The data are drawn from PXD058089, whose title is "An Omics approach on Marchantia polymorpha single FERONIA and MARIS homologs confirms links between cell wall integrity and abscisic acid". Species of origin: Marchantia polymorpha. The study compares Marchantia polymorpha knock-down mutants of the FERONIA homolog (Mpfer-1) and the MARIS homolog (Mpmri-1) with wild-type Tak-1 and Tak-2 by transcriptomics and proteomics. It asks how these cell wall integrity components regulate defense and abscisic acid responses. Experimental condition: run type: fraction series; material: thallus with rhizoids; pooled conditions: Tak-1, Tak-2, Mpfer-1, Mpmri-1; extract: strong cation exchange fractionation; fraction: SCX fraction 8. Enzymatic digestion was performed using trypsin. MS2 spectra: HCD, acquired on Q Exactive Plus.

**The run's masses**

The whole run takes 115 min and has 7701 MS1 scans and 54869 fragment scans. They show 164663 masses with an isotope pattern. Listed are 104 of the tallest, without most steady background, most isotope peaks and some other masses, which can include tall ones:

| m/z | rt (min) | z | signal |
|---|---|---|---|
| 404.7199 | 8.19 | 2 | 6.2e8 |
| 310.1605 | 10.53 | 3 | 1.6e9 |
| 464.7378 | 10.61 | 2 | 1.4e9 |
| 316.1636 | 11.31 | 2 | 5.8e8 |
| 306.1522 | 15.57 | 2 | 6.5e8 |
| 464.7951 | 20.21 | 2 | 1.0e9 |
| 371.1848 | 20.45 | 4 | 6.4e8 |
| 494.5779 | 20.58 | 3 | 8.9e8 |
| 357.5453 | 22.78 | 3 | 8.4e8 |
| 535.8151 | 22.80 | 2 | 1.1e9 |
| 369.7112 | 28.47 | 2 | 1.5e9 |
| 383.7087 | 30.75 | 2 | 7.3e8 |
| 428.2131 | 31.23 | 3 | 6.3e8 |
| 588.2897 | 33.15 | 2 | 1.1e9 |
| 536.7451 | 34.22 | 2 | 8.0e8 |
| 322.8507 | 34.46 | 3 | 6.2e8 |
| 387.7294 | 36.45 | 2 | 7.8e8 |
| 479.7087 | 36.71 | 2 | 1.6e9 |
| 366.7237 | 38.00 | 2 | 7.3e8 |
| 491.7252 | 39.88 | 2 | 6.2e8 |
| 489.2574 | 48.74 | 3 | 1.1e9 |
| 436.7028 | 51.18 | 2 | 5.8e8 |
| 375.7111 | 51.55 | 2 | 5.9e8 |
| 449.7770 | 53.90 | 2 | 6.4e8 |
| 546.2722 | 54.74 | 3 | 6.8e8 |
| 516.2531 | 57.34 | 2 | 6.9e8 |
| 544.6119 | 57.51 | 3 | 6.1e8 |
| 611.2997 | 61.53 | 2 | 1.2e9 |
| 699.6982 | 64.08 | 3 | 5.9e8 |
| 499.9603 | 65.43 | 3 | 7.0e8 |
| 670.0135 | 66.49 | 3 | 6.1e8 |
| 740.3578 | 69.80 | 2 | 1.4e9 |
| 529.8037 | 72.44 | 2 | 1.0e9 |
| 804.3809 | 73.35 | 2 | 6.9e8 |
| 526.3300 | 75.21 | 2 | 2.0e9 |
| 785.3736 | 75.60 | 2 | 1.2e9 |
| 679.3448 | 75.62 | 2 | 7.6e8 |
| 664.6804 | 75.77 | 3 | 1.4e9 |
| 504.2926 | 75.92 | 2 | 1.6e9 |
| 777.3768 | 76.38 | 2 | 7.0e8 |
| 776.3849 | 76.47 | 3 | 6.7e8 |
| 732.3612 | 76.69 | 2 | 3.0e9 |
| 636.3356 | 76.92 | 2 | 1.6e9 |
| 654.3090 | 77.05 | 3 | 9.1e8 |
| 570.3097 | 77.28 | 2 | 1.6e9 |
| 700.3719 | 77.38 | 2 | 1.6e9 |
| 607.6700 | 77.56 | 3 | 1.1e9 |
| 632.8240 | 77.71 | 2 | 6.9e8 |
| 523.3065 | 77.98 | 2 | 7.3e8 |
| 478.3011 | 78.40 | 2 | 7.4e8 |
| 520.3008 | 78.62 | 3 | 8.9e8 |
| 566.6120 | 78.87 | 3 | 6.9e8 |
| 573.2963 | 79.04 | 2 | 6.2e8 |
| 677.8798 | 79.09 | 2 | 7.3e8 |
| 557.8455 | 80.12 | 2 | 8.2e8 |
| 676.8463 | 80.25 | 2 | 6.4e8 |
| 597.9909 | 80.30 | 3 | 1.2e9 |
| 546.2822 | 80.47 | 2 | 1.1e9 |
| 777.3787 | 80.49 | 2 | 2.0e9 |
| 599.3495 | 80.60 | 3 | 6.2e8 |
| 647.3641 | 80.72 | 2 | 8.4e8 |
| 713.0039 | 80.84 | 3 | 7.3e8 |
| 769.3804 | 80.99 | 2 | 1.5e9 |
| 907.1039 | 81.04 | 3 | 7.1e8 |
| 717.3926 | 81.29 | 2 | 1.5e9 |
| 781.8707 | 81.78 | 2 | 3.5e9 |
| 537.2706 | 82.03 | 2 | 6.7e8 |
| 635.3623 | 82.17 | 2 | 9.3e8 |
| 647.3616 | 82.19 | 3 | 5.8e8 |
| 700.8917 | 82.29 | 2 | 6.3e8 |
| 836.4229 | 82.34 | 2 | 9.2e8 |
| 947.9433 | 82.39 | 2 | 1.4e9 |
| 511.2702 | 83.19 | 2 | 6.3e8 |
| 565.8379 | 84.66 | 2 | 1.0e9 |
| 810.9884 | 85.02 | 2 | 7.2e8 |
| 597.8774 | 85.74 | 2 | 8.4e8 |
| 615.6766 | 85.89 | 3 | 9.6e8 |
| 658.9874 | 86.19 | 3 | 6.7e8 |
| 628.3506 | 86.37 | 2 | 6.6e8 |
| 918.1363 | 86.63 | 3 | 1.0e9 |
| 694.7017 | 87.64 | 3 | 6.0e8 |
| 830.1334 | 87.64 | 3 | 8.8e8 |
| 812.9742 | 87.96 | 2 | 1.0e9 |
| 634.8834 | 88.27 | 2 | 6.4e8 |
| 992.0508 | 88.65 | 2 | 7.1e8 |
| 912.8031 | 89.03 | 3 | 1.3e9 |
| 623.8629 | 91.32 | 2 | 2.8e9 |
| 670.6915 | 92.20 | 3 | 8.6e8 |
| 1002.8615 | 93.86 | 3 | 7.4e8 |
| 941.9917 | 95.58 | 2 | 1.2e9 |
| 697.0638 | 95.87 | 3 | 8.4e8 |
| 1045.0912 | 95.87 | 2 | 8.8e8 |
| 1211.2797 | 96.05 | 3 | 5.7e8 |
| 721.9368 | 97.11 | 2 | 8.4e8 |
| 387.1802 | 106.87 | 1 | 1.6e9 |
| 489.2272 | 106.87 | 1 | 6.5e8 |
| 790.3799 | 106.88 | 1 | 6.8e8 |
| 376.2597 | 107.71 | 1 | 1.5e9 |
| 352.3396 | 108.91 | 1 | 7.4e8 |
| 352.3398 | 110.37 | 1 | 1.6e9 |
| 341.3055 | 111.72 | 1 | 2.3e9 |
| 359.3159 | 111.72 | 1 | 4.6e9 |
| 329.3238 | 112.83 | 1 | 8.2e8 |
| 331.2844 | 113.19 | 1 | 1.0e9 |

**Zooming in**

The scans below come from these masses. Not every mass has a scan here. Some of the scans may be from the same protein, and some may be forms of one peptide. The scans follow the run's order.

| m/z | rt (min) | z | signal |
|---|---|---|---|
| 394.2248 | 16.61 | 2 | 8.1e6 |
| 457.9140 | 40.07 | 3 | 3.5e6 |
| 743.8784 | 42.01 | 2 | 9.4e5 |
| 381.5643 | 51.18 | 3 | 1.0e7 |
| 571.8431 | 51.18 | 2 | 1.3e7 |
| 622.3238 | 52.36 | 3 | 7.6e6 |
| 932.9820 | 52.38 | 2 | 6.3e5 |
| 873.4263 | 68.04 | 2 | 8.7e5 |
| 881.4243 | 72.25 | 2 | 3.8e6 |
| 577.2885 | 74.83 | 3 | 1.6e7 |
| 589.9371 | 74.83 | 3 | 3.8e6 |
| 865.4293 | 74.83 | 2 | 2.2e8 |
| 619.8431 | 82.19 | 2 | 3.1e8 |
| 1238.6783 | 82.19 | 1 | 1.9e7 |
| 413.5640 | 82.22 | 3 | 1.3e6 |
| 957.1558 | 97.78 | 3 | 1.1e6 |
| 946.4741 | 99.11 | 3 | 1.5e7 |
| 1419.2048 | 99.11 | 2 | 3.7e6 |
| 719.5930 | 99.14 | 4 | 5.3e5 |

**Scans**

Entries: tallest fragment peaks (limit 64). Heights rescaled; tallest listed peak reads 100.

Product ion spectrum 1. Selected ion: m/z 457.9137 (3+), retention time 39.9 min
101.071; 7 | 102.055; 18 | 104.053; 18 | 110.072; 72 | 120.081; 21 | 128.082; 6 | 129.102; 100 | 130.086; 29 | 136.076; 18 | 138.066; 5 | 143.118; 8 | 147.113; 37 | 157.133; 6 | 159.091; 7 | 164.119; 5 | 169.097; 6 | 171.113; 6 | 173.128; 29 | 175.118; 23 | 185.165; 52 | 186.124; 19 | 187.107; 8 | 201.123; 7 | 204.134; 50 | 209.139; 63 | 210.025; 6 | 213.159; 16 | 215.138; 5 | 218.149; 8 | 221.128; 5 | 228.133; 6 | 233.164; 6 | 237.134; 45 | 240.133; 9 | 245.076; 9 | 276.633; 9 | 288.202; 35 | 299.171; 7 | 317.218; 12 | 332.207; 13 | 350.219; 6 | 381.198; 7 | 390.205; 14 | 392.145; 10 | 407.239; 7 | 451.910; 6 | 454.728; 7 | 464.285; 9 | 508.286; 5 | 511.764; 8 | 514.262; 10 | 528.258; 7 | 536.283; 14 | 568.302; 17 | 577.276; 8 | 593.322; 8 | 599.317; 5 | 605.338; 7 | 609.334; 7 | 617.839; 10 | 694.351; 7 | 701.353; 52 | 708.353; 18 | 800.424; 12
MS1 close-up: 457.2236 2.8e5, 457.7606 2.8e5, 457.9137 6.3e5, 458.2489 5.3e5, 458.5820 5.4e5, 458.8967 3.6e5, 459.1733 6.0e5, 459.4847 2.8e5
Sequence: HVLGEKDEFIGK (0.99)
Protein: Triosephosphate isomerase (AXG93_1154s1870, A0A176WT02)
Marked peaks:
E immonium: 102.06
H immonium: 110.07
F immonium: 120.08
y1-H2O: 129.10
y1-NH3: 130.09
int. LG-CO: 143.12
y1: 147.11
int. LG: 171.11
int. VL-CO: 185.17
y2-H2O: 186.12
y2-NH3: 187.11
y2: 204.13
a2: 209.14
int. VL: 213.16
b2: 237.13
int. DE: 245.08
y3: 317.22
b3-H2O: 332.21
b3: 350.22
b7-H2O 2+: 381.20
b7 2+: 390.21
int. DEF: 392.15
b4: 407.24
precursor-H2O 3+: 451.91
b8 2+: 454.73
y4: 464.29
a5: 508.29
y9 2+: 511.76
b9 2+: 528.26
b5: 536.28
y10 2+: 568.30
y5: 593.32
y11 2+: 617.84
y6: 708.35

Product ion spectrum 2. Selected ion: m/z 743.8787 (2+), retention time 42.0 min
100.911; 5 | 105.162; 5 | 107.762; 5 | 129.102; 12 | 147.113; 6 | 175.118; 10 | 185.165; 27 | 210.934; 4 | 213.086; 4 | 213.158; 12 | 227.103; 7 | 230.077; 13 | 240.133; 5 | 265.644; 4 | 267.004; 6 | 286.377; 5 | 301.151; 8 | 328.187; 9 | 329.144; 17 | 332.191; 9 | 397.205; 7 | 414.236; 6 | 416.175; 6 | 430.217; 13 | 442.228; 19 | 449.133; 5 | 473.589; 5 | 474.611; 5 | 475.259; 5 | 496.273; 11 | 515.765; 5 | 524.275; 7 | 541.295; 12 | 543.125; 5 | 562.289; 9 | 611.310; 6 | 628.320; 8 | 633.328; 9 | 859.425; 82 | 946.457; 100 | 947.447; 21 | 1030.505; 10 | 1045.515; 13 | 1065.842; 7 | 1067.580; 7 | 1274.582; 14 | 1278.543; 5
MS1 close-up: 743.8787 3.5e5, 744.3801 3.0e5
Sequence: LVDNVSPEASAQTR (0.99)
Protein: Triosephosphate isomerase (AXG93_1154s1870, A0A176WT02)
Marked peaks:
y1: 175.12
a2: 185.17
b2: 213.16
int. PE: 227.10
int. DN: 230.08
int. NVS: 301.15
b3: 328.19
int. VDN: 329.14
int. DNVS: 416.18
y8 2+: 430.22
b4: 442.23
y4: 475.26
b5-NH3: 524.28
b5: 541.30
y5: 562.29
b6-NH3: 611.31
b6: 628.32
y6: 633.33
y8: 859.43
y9: 946.46
y10: 1045.52
y12: 1274.58

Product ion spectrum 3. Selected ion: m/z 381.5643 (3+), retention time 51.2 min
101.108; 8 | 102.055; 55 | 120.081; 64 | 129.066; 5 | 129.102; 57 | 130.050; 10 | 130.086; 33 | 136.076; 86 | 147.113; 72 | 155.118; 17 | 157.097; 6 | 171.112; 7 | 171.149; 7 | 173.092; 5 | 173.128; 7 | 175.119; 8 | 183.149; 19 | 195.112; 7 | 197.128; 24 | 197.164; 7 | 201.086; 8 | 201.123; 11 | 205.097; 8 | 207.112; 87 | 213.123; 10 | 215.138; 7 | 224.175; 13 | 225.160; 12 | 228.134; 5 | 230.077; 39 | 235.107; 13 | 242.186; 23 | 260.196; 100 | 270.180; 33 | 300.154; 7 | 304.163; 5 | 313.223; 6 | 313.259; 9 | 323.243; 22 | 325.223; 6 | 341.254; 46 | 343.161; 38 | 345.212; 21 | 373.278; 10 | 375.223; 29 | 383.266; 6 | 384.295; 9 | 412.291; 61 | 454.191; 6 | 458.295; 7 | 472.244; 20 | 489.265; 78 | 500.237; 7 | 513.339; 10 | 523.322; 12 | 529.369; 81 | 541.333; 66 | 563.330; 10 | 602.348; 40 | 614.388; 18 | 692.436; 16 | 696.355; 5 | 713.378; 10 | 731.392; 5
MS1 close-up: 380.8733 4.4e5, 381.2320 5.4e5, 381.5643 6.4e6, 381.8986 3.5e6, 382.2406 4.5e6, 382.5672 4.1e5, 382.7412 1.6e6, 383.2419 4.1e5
Sequence: KLVAELNDIK (0.99)
Protein: Triosephosphate isomerase (AXG93_1154s1870, A0A176WT02)
Marked peaks:
a1: 101.11
E immonium: 102.06
y1-H2O: 129.10
y1-NH3: 130.09
y1: 147.11
int. VA: 171.11
int. AE-CO: 173.09
int. AE: 201.09
b2-H2O: 224.18
b2-NH3: 225.16
int. LN: 228.13
int. ND: 230.08
b2: 242.19
y2: 260.20
int. VAE: 300.15
a3: 313.26
b3-H2O: 323.24
b3: 341.25
int. LND: 343.16
y3: 375.22
a4: 384.30
b4: 412.29
y4-NH3: 472.24
y4: 489.27
a5: 513.34
b5-H2O: 523.32
b5: 541.33
y5: 602.35
y6-H2O: 713.38
y6: 731.39

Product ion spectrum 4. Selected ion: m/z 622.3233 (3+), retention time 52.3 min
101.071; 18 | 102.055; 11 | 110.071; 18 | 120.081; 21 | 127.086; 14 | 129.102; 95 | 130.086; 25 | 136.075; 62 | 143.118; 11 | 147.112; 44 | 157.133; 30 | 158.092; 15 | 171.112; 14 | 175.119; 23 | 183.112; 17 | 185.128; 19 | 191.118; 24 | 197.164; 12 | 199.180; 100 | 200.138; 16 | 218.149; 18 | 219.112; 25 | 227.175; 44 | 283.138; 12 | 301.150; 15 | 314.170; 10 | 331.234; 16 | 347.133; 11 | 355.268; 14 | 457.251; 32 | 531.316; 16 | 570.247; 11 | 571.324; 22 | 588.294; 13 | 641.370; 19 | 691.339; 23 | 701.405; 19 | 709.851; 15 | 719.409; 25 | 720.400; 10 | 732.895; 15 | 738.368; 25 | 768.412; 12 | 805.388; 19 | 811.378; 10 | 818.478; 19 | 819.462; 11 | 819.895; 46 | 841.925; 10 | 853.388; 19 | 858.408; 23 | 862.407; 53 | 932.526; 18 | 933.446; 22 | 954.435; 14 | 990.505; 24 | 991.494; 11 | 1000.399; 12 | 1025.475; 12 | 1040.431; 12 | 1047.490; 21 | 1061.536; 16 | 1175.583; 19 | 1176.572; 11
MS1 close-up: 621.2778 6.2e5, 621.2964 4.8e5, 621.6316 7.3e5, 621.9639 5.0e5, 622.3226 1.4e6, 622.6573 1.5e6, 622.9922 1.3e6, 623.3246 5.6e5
Sequence: IIYGGSVNAGNC(cam)AELAKK (0.90)
Protein: Triosephosphate isomerase (AXG93_1154s1870, A0A176WT02)
Marked peaks:
E immonium: 102.06
y1-H2O: 129.10
y1-NH3: 130.09
Y immonium: 136.08
y1: 147.11
a2: 199.18
b2: 227.18
int. SVN-H2O: 283.14
int. SVN: 301.15
int. AEL: 314.17
y11 2+: 588.29
y14 2+: 709.85
y15 2+: 738.37
y16-NH3 2+: 811.38
y16 2+: 819.90
y9: 990.51
y10: 1061.54
y11: 1175.58

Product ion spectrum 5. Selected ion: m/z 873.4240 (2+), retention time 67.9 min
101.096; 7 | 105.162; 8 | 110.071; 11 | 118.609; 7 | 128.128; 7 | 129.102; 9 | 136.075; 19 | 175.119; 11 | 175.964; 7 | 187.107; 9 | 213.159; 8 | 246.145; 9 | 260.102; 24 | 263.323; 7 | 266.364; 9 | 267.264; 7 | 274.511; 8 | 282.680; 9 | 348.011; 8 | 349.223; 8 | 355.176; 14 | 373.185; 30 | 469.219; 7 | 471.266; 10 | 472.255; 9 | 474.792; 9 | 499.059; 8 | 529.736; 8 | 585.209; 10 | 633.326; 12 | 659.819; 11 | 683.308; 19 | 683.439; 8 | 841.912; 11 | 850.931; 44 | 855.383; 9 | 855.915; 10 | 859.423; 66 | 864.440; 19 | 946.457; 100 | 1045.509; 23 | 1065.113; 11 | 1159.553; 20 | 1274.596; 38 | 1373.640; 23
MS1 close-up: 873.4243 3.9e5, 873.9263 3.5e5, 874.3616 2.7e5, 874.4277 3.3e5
Relative to scan 2, this peptide measures about 259.09 Da heavier. Shared peaks include scan 2's y1, y6, y8, y9, y10 and y12. Shifted by that mass: scan 2's b2 to 472.26 (b4 here).
Sequence: GW(ox)LVDNVSPEASAQTR (0.75); or none of these (0.25)
Protein: Triosephosphate isomerase (AXG93_1154s1870, A0A176WT02), if the peptide is right
Marked peaks:
y1: 175.12
int. VS: 187.11
int. LV: 213.16
b2: 260.10
b3-H2O: 355.18
b3: 373.19
b4: 472.26
y6: 633.33
b6-H2O: 683.31
y8: 859.42
y9: 946.46
y10: 1045.51
y11: 1159.55
y12: 1274.60
y13: 1373.64

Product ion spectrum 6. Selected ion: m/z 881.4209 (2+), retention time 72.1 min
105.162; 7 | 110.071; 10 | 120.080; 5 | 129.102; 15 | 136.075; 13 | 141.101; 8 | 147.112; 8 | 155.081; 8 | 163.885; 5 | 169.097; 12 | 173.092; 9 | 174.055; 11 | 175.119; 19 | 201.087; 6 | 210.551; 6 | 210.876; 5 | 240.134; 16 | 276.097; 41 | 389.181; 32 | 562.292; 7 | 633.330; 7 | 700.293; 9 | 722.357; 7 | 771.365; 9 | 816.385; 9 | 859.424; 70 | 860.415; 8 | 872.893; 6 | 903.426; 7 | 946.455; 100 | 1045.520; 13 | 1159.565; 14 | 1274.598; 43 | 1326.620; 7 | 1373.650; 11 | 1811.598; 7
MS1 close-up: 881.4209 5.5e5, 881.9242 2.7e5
Compared with scan 2, this peptide measures about 275.08 Da heavier. Recurring here: that scan's y1, y5, y6, y8, y9, y10 and y12. Shifted by that mass: that scan's b5 to 816.39 (b7 here).
Sequence: GW(diox)LVDNVSPEASAQTR (0.90)
Protein: Triosephosphate isomerase (AXG93_1154s1870, A0A176WT02)
Marked peaks:
int. EA-CO: 173.09
y1: 175.12
int. EA: 201.09
b2: 276.10
b3: 389.18
y5: 562.29
y6: 633.33
b6-NH3: 700.29
b7: 816.39
y8: 859.42
b8: 903.43
y9: 946.46
y10: 1045.52
y11: 1159.57
y12: 1274.60
y13: 1373.65

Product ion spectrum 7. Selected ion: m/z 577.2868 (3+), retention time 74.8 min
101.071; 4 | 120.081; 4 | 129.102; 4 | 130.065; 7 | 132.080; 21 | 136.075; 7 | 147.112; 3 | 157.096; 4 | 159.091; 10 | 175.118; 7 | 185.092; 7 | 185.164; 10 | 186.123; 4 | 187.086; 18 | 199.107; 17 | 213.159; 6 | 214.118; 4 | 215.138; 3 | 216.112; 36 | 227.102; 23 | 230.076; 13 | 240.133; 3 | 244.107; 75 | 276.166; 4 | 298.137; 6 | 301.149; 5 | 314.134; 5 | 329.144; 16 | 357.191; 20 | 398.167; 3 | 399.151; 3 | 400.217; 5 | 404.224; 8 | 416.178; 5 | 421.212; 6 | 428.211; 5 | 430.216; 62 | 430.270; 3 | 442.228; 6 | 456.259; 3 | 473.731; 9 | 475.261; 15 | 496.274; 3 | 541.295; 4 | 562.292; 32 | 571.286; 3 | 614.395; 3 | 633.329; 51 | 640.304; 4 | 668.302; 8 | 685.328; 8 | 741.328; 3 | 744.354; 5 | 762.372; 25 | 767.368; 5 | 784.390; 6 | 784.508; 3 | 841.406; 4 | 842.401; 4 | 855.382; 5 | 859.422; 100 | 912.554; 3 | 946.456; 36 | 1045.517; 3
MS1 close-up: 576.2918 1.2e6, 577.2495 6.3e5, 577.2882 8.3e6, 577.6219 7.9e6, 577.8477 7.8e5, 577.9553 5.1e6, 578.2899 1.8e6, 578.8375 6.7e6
Compared with scan 6, this peptide measures about 31.99 Da lighter. The peaks in common include scan 6's y1, y5, y6, y8, y9 and y10. Moved by the same mass: that scan's b2 to 244.11, b3 to 357.19, b7 to 784.39.
Sequence: GWLVDNVSPEASAQTR (0.99)
Protein: Triosephosphate isomerase (AXG93_1154s1870, A0A176WT02)
Marked peaks:
Q immonium: 101.07
int. SP-CO: 157.10
W immonium: 159.09
y1: 175.12
int. SP: 185.09
int. LV-CO: 185.16
int. NV-CO: 186.12
int. PE-CO: 199.11
int. LV: 213.16
int. NV: 214.12
a2: 216.11
int. PE: 227.10
int. DN: 230.08
b2: 244.11
y2: 276.17
int. PEA: 298.14
int. NVS: 301.15
int. SPE: 314.13
int. VDN: 329.14
b3: 357.19
y3: 404.22
int. DNVS: 416.18
y8-H2O 2+: 421.21
int. VDNV: 428.21
y8 2+: 430.22
int. LVDN: 442.23
b4: 456.26
y9 2+: 473.73
y4: 475.26
y5: 562.29
b5: 571.29
y6: 633.33
b6-NH3: 668.30
b6: 685.33
y7-H2O: 744.35
y7: 762.37
b7-NH3: 767.37
b7: 784.39
y8-H2O: 841.41
y8-NH3: 842.40
y8: 859.42
y9: 946.46
y10: 1045.52

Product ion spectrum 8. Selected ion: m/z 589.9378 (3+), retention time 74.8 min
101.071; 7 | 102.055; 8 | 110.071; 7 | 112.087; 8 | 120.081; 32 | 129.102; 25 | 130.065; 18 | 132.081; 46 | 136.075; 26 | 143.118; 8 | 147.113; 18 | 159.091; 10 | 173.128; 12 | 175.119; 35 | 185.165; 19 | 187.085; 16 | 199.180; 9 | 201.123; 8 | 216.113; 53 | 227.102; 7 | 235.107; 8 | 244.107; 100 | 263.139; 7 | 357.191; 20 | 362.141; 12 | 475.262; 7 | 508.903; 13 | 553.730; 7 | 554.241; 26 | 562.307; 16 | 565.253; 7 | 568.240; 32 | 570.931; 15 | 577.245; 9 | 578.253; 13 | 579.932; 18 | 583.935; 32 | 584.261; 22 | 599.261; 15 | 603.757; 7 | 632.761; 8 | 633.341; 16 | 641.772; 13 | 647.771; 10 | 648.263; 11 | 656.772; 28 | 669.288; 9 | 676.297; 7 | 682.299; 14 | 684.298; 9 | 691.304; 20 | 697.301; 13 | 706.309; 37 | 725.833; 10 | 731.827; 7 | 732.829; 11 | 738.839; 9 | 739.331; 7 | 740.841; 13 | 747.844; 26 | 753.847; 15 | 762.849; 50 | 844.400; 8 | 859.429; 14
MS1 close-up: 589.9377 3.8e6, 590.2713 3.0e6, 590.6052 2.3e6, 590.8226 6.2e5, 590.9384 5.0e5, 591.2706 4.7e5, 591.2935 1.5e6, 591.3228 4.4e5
Sequence: GWLVDNVSPEASAQTR with a calcium ion in place of two protons (+37.947 Da) (unlocalised) (0.40); or none of these (0.60)
Protein: Triosephosphate isomerase (AXG93_1154s1870, A0A176WT02), if the peptide is right
Marked peaks:
Q immonium: 101.07
E immonium: 102.06
R-NH3 immonium: 112.09
W immonium: 159.09
y1: 175.12
a2: 216.11
int. PE: 227.10
b2: 244.11
b3: 357.19
y4: 475.26
y14 3+: 508.90
y15 3+: 570.93
precursor-H2O 3+: 583.94
precursor-NH3 3+: 584.26
y12-H2O 2+: 647.77
y12-NH3 2+: 648.26
y12 2+: 656.77
y13-H2O 2+: 697.30
y13 2+: 706.31
y14-H2O 2+: 753.85
y14 2+: 762.85
y8: 859.43

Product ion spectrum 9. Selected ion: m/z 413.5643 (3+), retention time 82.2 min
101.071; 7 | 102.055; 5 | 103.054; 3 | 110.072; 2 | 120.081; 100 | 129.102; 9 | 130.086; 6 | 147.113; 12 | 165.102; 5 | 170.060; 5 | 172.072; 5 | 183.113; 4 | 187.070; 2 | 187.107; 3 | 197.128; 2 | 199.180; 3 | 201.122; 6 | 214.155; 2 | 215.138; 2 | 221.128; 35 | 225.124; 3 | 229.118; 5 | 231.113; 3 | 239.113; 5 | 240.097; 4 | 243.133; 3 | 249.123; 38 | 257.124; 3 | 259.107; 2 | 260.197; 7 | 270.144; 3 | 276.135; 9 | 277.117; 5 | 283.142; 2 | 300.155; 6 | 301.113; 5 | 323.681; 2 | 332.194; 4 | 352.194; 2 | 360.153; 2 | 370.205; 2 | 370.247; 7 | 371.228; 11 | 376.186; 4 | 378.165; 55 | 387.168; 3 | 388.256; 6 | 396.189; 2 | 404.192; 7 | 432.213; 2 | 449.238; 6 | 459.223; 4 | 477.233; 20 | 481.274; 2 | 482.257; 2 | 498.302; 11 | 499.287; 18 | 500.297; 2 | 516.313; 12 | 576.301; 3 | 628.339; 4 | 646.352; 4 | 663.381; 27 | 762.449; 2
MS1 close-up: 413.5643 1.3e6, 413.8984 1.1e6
Sequence: TFEVVFQQLK (0.99)
Protein: Triosephosphate isomerase (AXG93_1154s1870, A0A176WT02)
Marked peaks:
Q immonium: 101.07
E immonium: 102.06
F immonium: 120.08
y1-H2O: 129.10
y1-NH3: 130.09
y1: 147.11
int. EV-CO: 201.12
a2: 221.13
int. EV: 229.12
b2-H2O: 231.11
b2: 249.12
int. QQ: 257.12
int. FE-H2O: 259.11
y2: 260.20
int. FQ: 276.14
int. FE: 277.12
y5-NH3 2+: 323.68
y5 2+: 332.19
b3-H2O: 360.15
y3-H2O: 370.25
y3-NH3: 371.23
int. FEV: 376.19
b3: 378.17
y3: 388.26
int. FQQ: 404.19
a4: 449.24
b4-H2O: 459.22
b4: 477.23
y4-H2O: 498.30
y4-NH3: 499.29
y4: 516.31
b5: 576.30
y5-NH3: 646.35
y5: 663.38
y6: 762.45

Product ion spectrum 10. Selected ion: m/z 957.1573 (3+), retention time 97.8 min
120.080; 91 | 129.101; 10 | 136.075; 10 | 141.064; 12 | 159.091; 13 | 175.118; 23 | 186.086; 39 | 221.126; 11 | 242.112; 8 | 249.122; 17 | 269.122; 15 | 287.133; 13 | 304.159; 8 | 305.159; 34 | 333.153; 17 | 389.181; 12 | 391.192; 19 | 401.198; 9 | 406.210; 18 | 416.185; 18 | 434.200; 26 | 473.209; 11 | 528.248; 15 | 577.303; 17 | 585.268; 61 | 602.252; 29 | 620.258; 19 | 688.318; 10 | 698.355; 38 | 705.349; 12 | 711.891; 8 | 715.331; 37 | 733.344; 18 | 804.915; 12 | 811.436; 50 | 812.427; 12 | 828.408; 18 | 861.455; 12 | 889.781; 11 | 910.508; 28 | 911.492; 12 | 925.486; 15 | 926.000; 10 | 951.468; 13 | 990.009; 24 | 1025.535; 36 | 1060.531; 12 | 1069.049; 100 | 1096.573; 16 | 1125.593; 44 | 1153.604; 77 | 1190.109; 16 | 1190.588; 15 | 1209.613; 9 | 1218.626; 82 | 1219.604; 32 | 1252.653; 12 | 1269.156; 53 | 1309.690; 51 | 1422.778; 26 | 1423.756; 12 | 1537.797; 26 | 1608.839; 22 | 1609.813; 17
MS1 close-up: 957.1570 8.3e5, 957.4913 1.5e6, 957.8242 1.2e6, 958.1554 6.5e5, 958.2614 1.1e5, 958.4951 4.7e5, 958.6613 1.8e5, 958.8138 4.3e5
Sequence: GGAFTGEISAEQLADLGVGWVILGHSER (0.99)
Protein: Triosephosphate isomerase (AXG93_1154s1870, A0A176WT02)
Marked peaks:
F immonium: 120.08
W immonium: 159.09
y1: 175.12
b3: 186.09
int. FT-CO: 221.13
int. FT: 249.12
y2-NH3: 287.13
y2: 304.16
a4: 305.16
b4: 333.15
y3: 391.19
int. TGEI: 401.20
b5-H2O: 416.19
b5: 434.20
b6-H2O: 473.21
y4: 528.25
y10 2+: 577.30
y5: 585.27
b7-H2O: 602.25
b7: 620.26
y6: 698.36
a8: 705.35
y13 2+: 711.89
b8-H2O: 715.33
b8: 733.34
y15 2+: 804.92
y7: 811.44
y16 2+: 861.46
y8: 910.51
y17 2+: 925.49
precursor-NH3 3+: 951.47
y18 2+: 990.01
y19 2+: 1025.54
y20-NH3 2+: 1060.53
y20 2+: 1069.05
y9: 1096.57
y21 2+: 1125.59
y10: 1153.60
y22 2+: 1190.11
y23-H2O 2+: 1209.61
y23 2+: 1218.63
y11: 1252.65
y24 2+: 1269.16
y12: 1309.69
y13: 1422.78
y14: 1537.80
y15: 1608.84

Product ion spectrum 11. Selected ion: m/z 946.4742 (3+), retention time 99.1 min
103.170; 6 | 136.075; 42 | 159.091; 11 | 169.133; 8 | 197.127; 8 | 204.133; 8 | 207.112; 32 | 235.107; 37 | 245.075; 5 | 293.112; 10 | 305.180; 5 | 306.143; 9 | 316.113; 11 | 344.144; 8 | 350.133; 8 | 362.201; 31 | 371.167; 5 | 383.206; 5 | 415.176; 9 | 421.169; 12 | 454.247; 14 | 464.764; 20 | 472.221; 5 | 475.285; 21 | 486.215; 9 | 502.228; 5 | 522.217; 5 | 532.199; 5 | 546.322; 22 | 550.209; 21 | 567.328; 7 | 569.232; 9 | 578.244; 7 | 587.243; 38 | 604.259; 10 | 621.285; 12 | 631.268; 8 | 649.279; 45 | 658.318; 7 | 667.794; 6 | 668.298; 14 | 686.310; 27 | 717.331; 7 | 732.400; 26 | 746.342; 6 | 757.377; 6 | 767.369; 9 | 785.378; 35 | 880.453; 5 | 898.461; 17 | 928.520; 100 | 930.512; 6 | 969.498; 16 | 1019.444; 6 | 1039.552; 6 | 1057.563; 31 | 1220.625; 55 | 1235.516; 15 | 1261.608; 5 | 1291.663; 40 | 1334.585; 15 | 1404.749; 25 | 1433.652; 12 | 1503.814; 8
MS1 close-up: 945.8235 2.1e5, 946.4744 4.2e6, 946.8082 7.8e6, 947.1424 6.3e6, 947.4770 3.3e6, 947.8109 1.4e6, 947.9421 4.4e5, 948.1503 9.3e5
Sequence: AYADEVPSWTDVVIAYEPVWAIGTGK (0.99)
Protein: Triosephosphate isomerase (AXG93_1154s1870, A0A176WT02)
Marked peaks:
Y immonium: 136.08
W immonium: 159.09
int. VP-CO: 169.13
int. VP: 197.13
y2: 204.13
a2: 207.11
b2: 235.11
int. DE: 245.08
int. YE: 293.11
y3: 305.18
b3: 306.14
int. ADE: 316.11
int. DEV: 344.14
int. YAD: 350.13
y4: 362.20
int. PSW: 371.17
int. PVW: 383.21
b4: 421.17
y9 2+: 464.76
int. PSWT: 472.22
y5: 475.29
int. WTDV: 502.23
a5: 522.22
b5-H2O: 532.20
y6: 546.32
b5: 550.21
int. PVWAI: 567.33
int. PSWTD: 587.24
a6: 621.29
b6-H2O: 631.27
b6: 649.28
int. PSWTDV: 686.31
y7: 732.40
y9: 928.52
b9: 1019.44
y10-H2O: 1039.55
y10: 1057.56
y11: 1220.63
b11: 1235.52
y12: 1291.66
b12: 1334.59
y13: 1404.75
b13: 1433.65
y14: 1503.81

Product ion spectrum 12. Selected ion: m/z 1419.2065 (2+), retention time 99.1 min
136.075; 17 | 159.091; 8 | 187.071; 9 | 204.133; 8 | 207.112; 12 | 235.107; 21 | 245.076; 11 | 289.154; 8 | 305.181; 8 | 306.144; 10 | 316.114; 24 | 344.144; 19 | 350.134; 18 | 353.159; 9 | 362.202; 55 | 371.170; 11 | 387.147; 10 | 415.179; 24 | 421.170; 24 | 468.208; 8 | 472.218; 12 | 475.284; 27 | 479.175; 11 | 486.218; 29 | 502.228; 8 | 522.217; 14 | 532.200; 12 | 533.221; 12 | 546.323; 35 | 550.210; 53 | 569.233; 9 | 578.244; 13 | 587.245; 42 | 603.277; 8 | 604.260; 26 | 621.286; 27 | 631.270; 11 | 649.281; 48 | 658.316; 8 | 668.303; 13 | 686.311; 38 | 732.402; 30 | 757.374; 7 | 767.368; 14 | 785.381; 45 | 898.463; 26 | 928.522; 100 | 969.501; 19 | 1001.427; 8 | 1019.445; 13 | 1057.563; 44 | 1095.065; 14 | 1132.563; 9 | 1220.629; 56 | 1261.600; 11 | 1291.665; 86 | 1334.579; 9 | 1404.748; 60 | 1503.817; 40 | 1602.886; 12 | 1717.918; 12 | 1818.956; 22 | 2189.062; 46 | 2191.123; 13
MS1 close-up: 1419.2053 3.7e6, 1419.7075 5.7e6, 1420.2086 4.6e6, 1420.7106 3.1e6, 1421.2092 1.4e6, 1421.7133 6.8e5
The same neutral mass as scan 11, in a different charge state and at about the same time. Shared peaks include that scan's y6, y7, y9, y10, y11, y12, y13 and y14.
Sequence: AYADEVPSWTDVVIAYEPVWAIGTGK (0.99)
Protein: Triosephosphate isomerase (AXG93_1154s1870, A0A176WT02)
Marked peaks:
Y immonium: 136.08
W immonium: 159.09
int. AD: 187.07
y2: 204.13
a2: 207.11
b2: 235.11
int. DE: 245.08
y3: 305.18
b3: 306.14
int. ADE: 316.11
int. DEV: 344.14
int. YAD: 350.13
int. PSW-H2O: 353.16
y4: 362.20
int. PSW: 371.17
int. ADEV: 415.18
b4: 421.17
int. PSWT: 472.22
y5: 475.28
int. YADE: 479.18
int. WTDV: 502.23
a5: 522.22
b5-H2O: 532.20
y6: 546.32
b5: 550.21
int. PSWTD: 587.25
a6: 621.29
b6-H2O: 631.27
b6: 649.28
int. PSWTDV: 686.31
y7: 732.40
y9: 928.52
b9-H2O: 1001.43
b9: 1019.45
y10: 1057.56
y20 2+: 1095.07
y11: 1220.63
y12: 1291.67
b12: 1334.58
y13: 1404.75
y14: 1503.82
y15: 1602.89
y16: 1717.92
y17: 1818.96

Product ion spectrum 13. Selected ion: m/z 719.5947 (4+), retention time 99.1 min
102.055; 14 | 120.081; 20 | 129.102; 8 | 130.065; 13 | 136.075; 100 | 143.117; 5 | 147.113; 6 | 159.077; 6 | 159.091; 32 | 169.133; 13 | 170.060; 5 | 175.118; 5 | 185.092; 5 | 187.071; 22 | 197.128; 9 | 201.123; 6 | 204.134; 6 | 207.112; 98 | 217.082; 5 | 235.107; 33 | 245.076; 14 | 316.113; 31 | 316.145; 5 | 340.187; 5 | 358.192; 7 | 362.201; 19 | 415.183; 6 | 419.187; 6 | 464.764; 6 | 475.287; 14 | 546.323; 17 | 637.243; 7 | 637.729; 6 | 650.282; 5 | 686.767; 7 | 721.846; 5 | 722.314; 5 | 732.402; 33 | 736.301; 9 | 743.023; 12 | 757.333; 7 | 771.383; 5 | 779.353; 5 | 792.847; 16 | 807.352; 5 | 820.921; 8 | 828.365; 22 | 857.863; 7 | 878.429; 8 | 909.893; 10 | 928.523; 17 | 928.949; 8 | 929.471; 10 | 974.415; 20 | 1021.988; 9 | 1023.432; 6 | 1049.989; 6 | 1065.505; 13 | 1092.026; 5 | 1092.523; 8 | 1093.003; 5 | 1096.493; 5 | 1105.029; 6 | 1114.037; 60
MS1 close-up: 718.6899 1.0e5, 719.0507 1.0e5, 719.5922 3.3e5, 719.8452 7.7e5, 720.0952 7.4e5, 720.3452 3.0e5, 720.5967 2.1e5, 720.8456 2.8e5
Sequence: unknown

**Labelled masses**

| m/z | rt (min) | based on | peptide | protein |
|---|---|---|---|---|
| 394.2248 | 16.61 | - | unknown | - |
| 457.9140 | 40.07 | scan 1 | HVLGEKDEFIGK | Triosephosphate isomerase (A0A176WT02) |
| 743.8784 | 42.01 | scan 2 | LVDNVSPEASAQTR | Triosephosphate isomerase (A0A176WT02) |
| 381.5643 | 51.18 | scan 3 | KLVAELNDIK | Triosephosphate isomerase (A0A176WT02) |
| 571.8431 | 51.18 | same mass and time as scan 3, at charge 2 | KLVAELNDIK | Triosephosphate isomerase (A0A176WT02) |
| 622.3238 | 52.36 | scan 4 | IIYGGSVNAGNC(cam)AELAKK | Triosephosphate isomerase (A0A176WT02) |
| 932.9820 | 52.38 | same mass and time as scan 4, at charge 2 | IIYGGSVNAGNC(cam)AELAKK | Triosephosphate isomerase (A0A176WT02) |
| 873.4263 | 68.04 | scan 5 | GW(ox)LVDNVSPEASAQTR (uncertain) | Triosephosphate isomerase (A0A176WT02), if the peptide is right |
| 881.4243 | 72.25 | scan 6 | GW(diox)LVDNVSPEASAQTR | Triosephosphate isomerase (A0A176WT02) |
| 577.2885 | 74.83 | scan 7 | GWLVDNVSPEASAQTR | Triosephosphate isomerase (A0A176WT02) |
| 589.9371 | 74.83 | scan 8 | GWLVDNVSPEASAQTR with a calcium ion in place of two protons (+37.947 Da); the site is not settled (only a guess) | Triosephosphate isomerase (A0A176WT02), if the peptide is right |
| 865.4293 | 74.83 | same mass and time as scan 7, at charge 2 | GWLVDNVSPEASAQTR | Triosephosphate isomerase (A0A176WT02) |
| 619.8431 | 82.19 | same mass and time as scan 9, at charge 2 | TFEVVFQQLK | Triosephosphate isomerase (A0A176WT02) |
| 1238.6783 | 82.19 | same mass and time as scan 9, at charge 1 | TFEVVFQQLK | Triosephosphate isomerase (A0A176WT02) |
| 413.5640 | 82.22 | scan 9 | TFEVVFQQLK | Triosephosphate isomerase (A0A176WT02) |
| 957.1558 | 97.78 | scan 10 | GGAFTGEISAEQLADLGVGWVILGHSER | Triosephosphate isomerase (A0A176WT02) |
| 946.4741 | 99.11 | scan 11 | AYADEVPSWTDVVIAYEPVWAIGTGK | Triosephosphate isomerase (A0A176WT02) |
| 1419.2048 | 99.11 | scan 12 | AYADEVPSWTDVVIAYEPVWAIGTGK | Triosephosphate isomerase (A0A176WT02) |
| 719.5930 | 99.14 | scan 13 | unknown | - |

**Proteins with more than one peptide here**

- Scans 1, 2, 3, 4, 6, 7, 9, 10, 11 and 12: 8 peptides of Triosephosphate isomerase (AXG93_1154s1870, A0A176WT02). These scans cover residues 112-121, 160-187, 189-200, 228-263 and 279-312 of its 344 residues. Scans 5 and 8 may belong here too.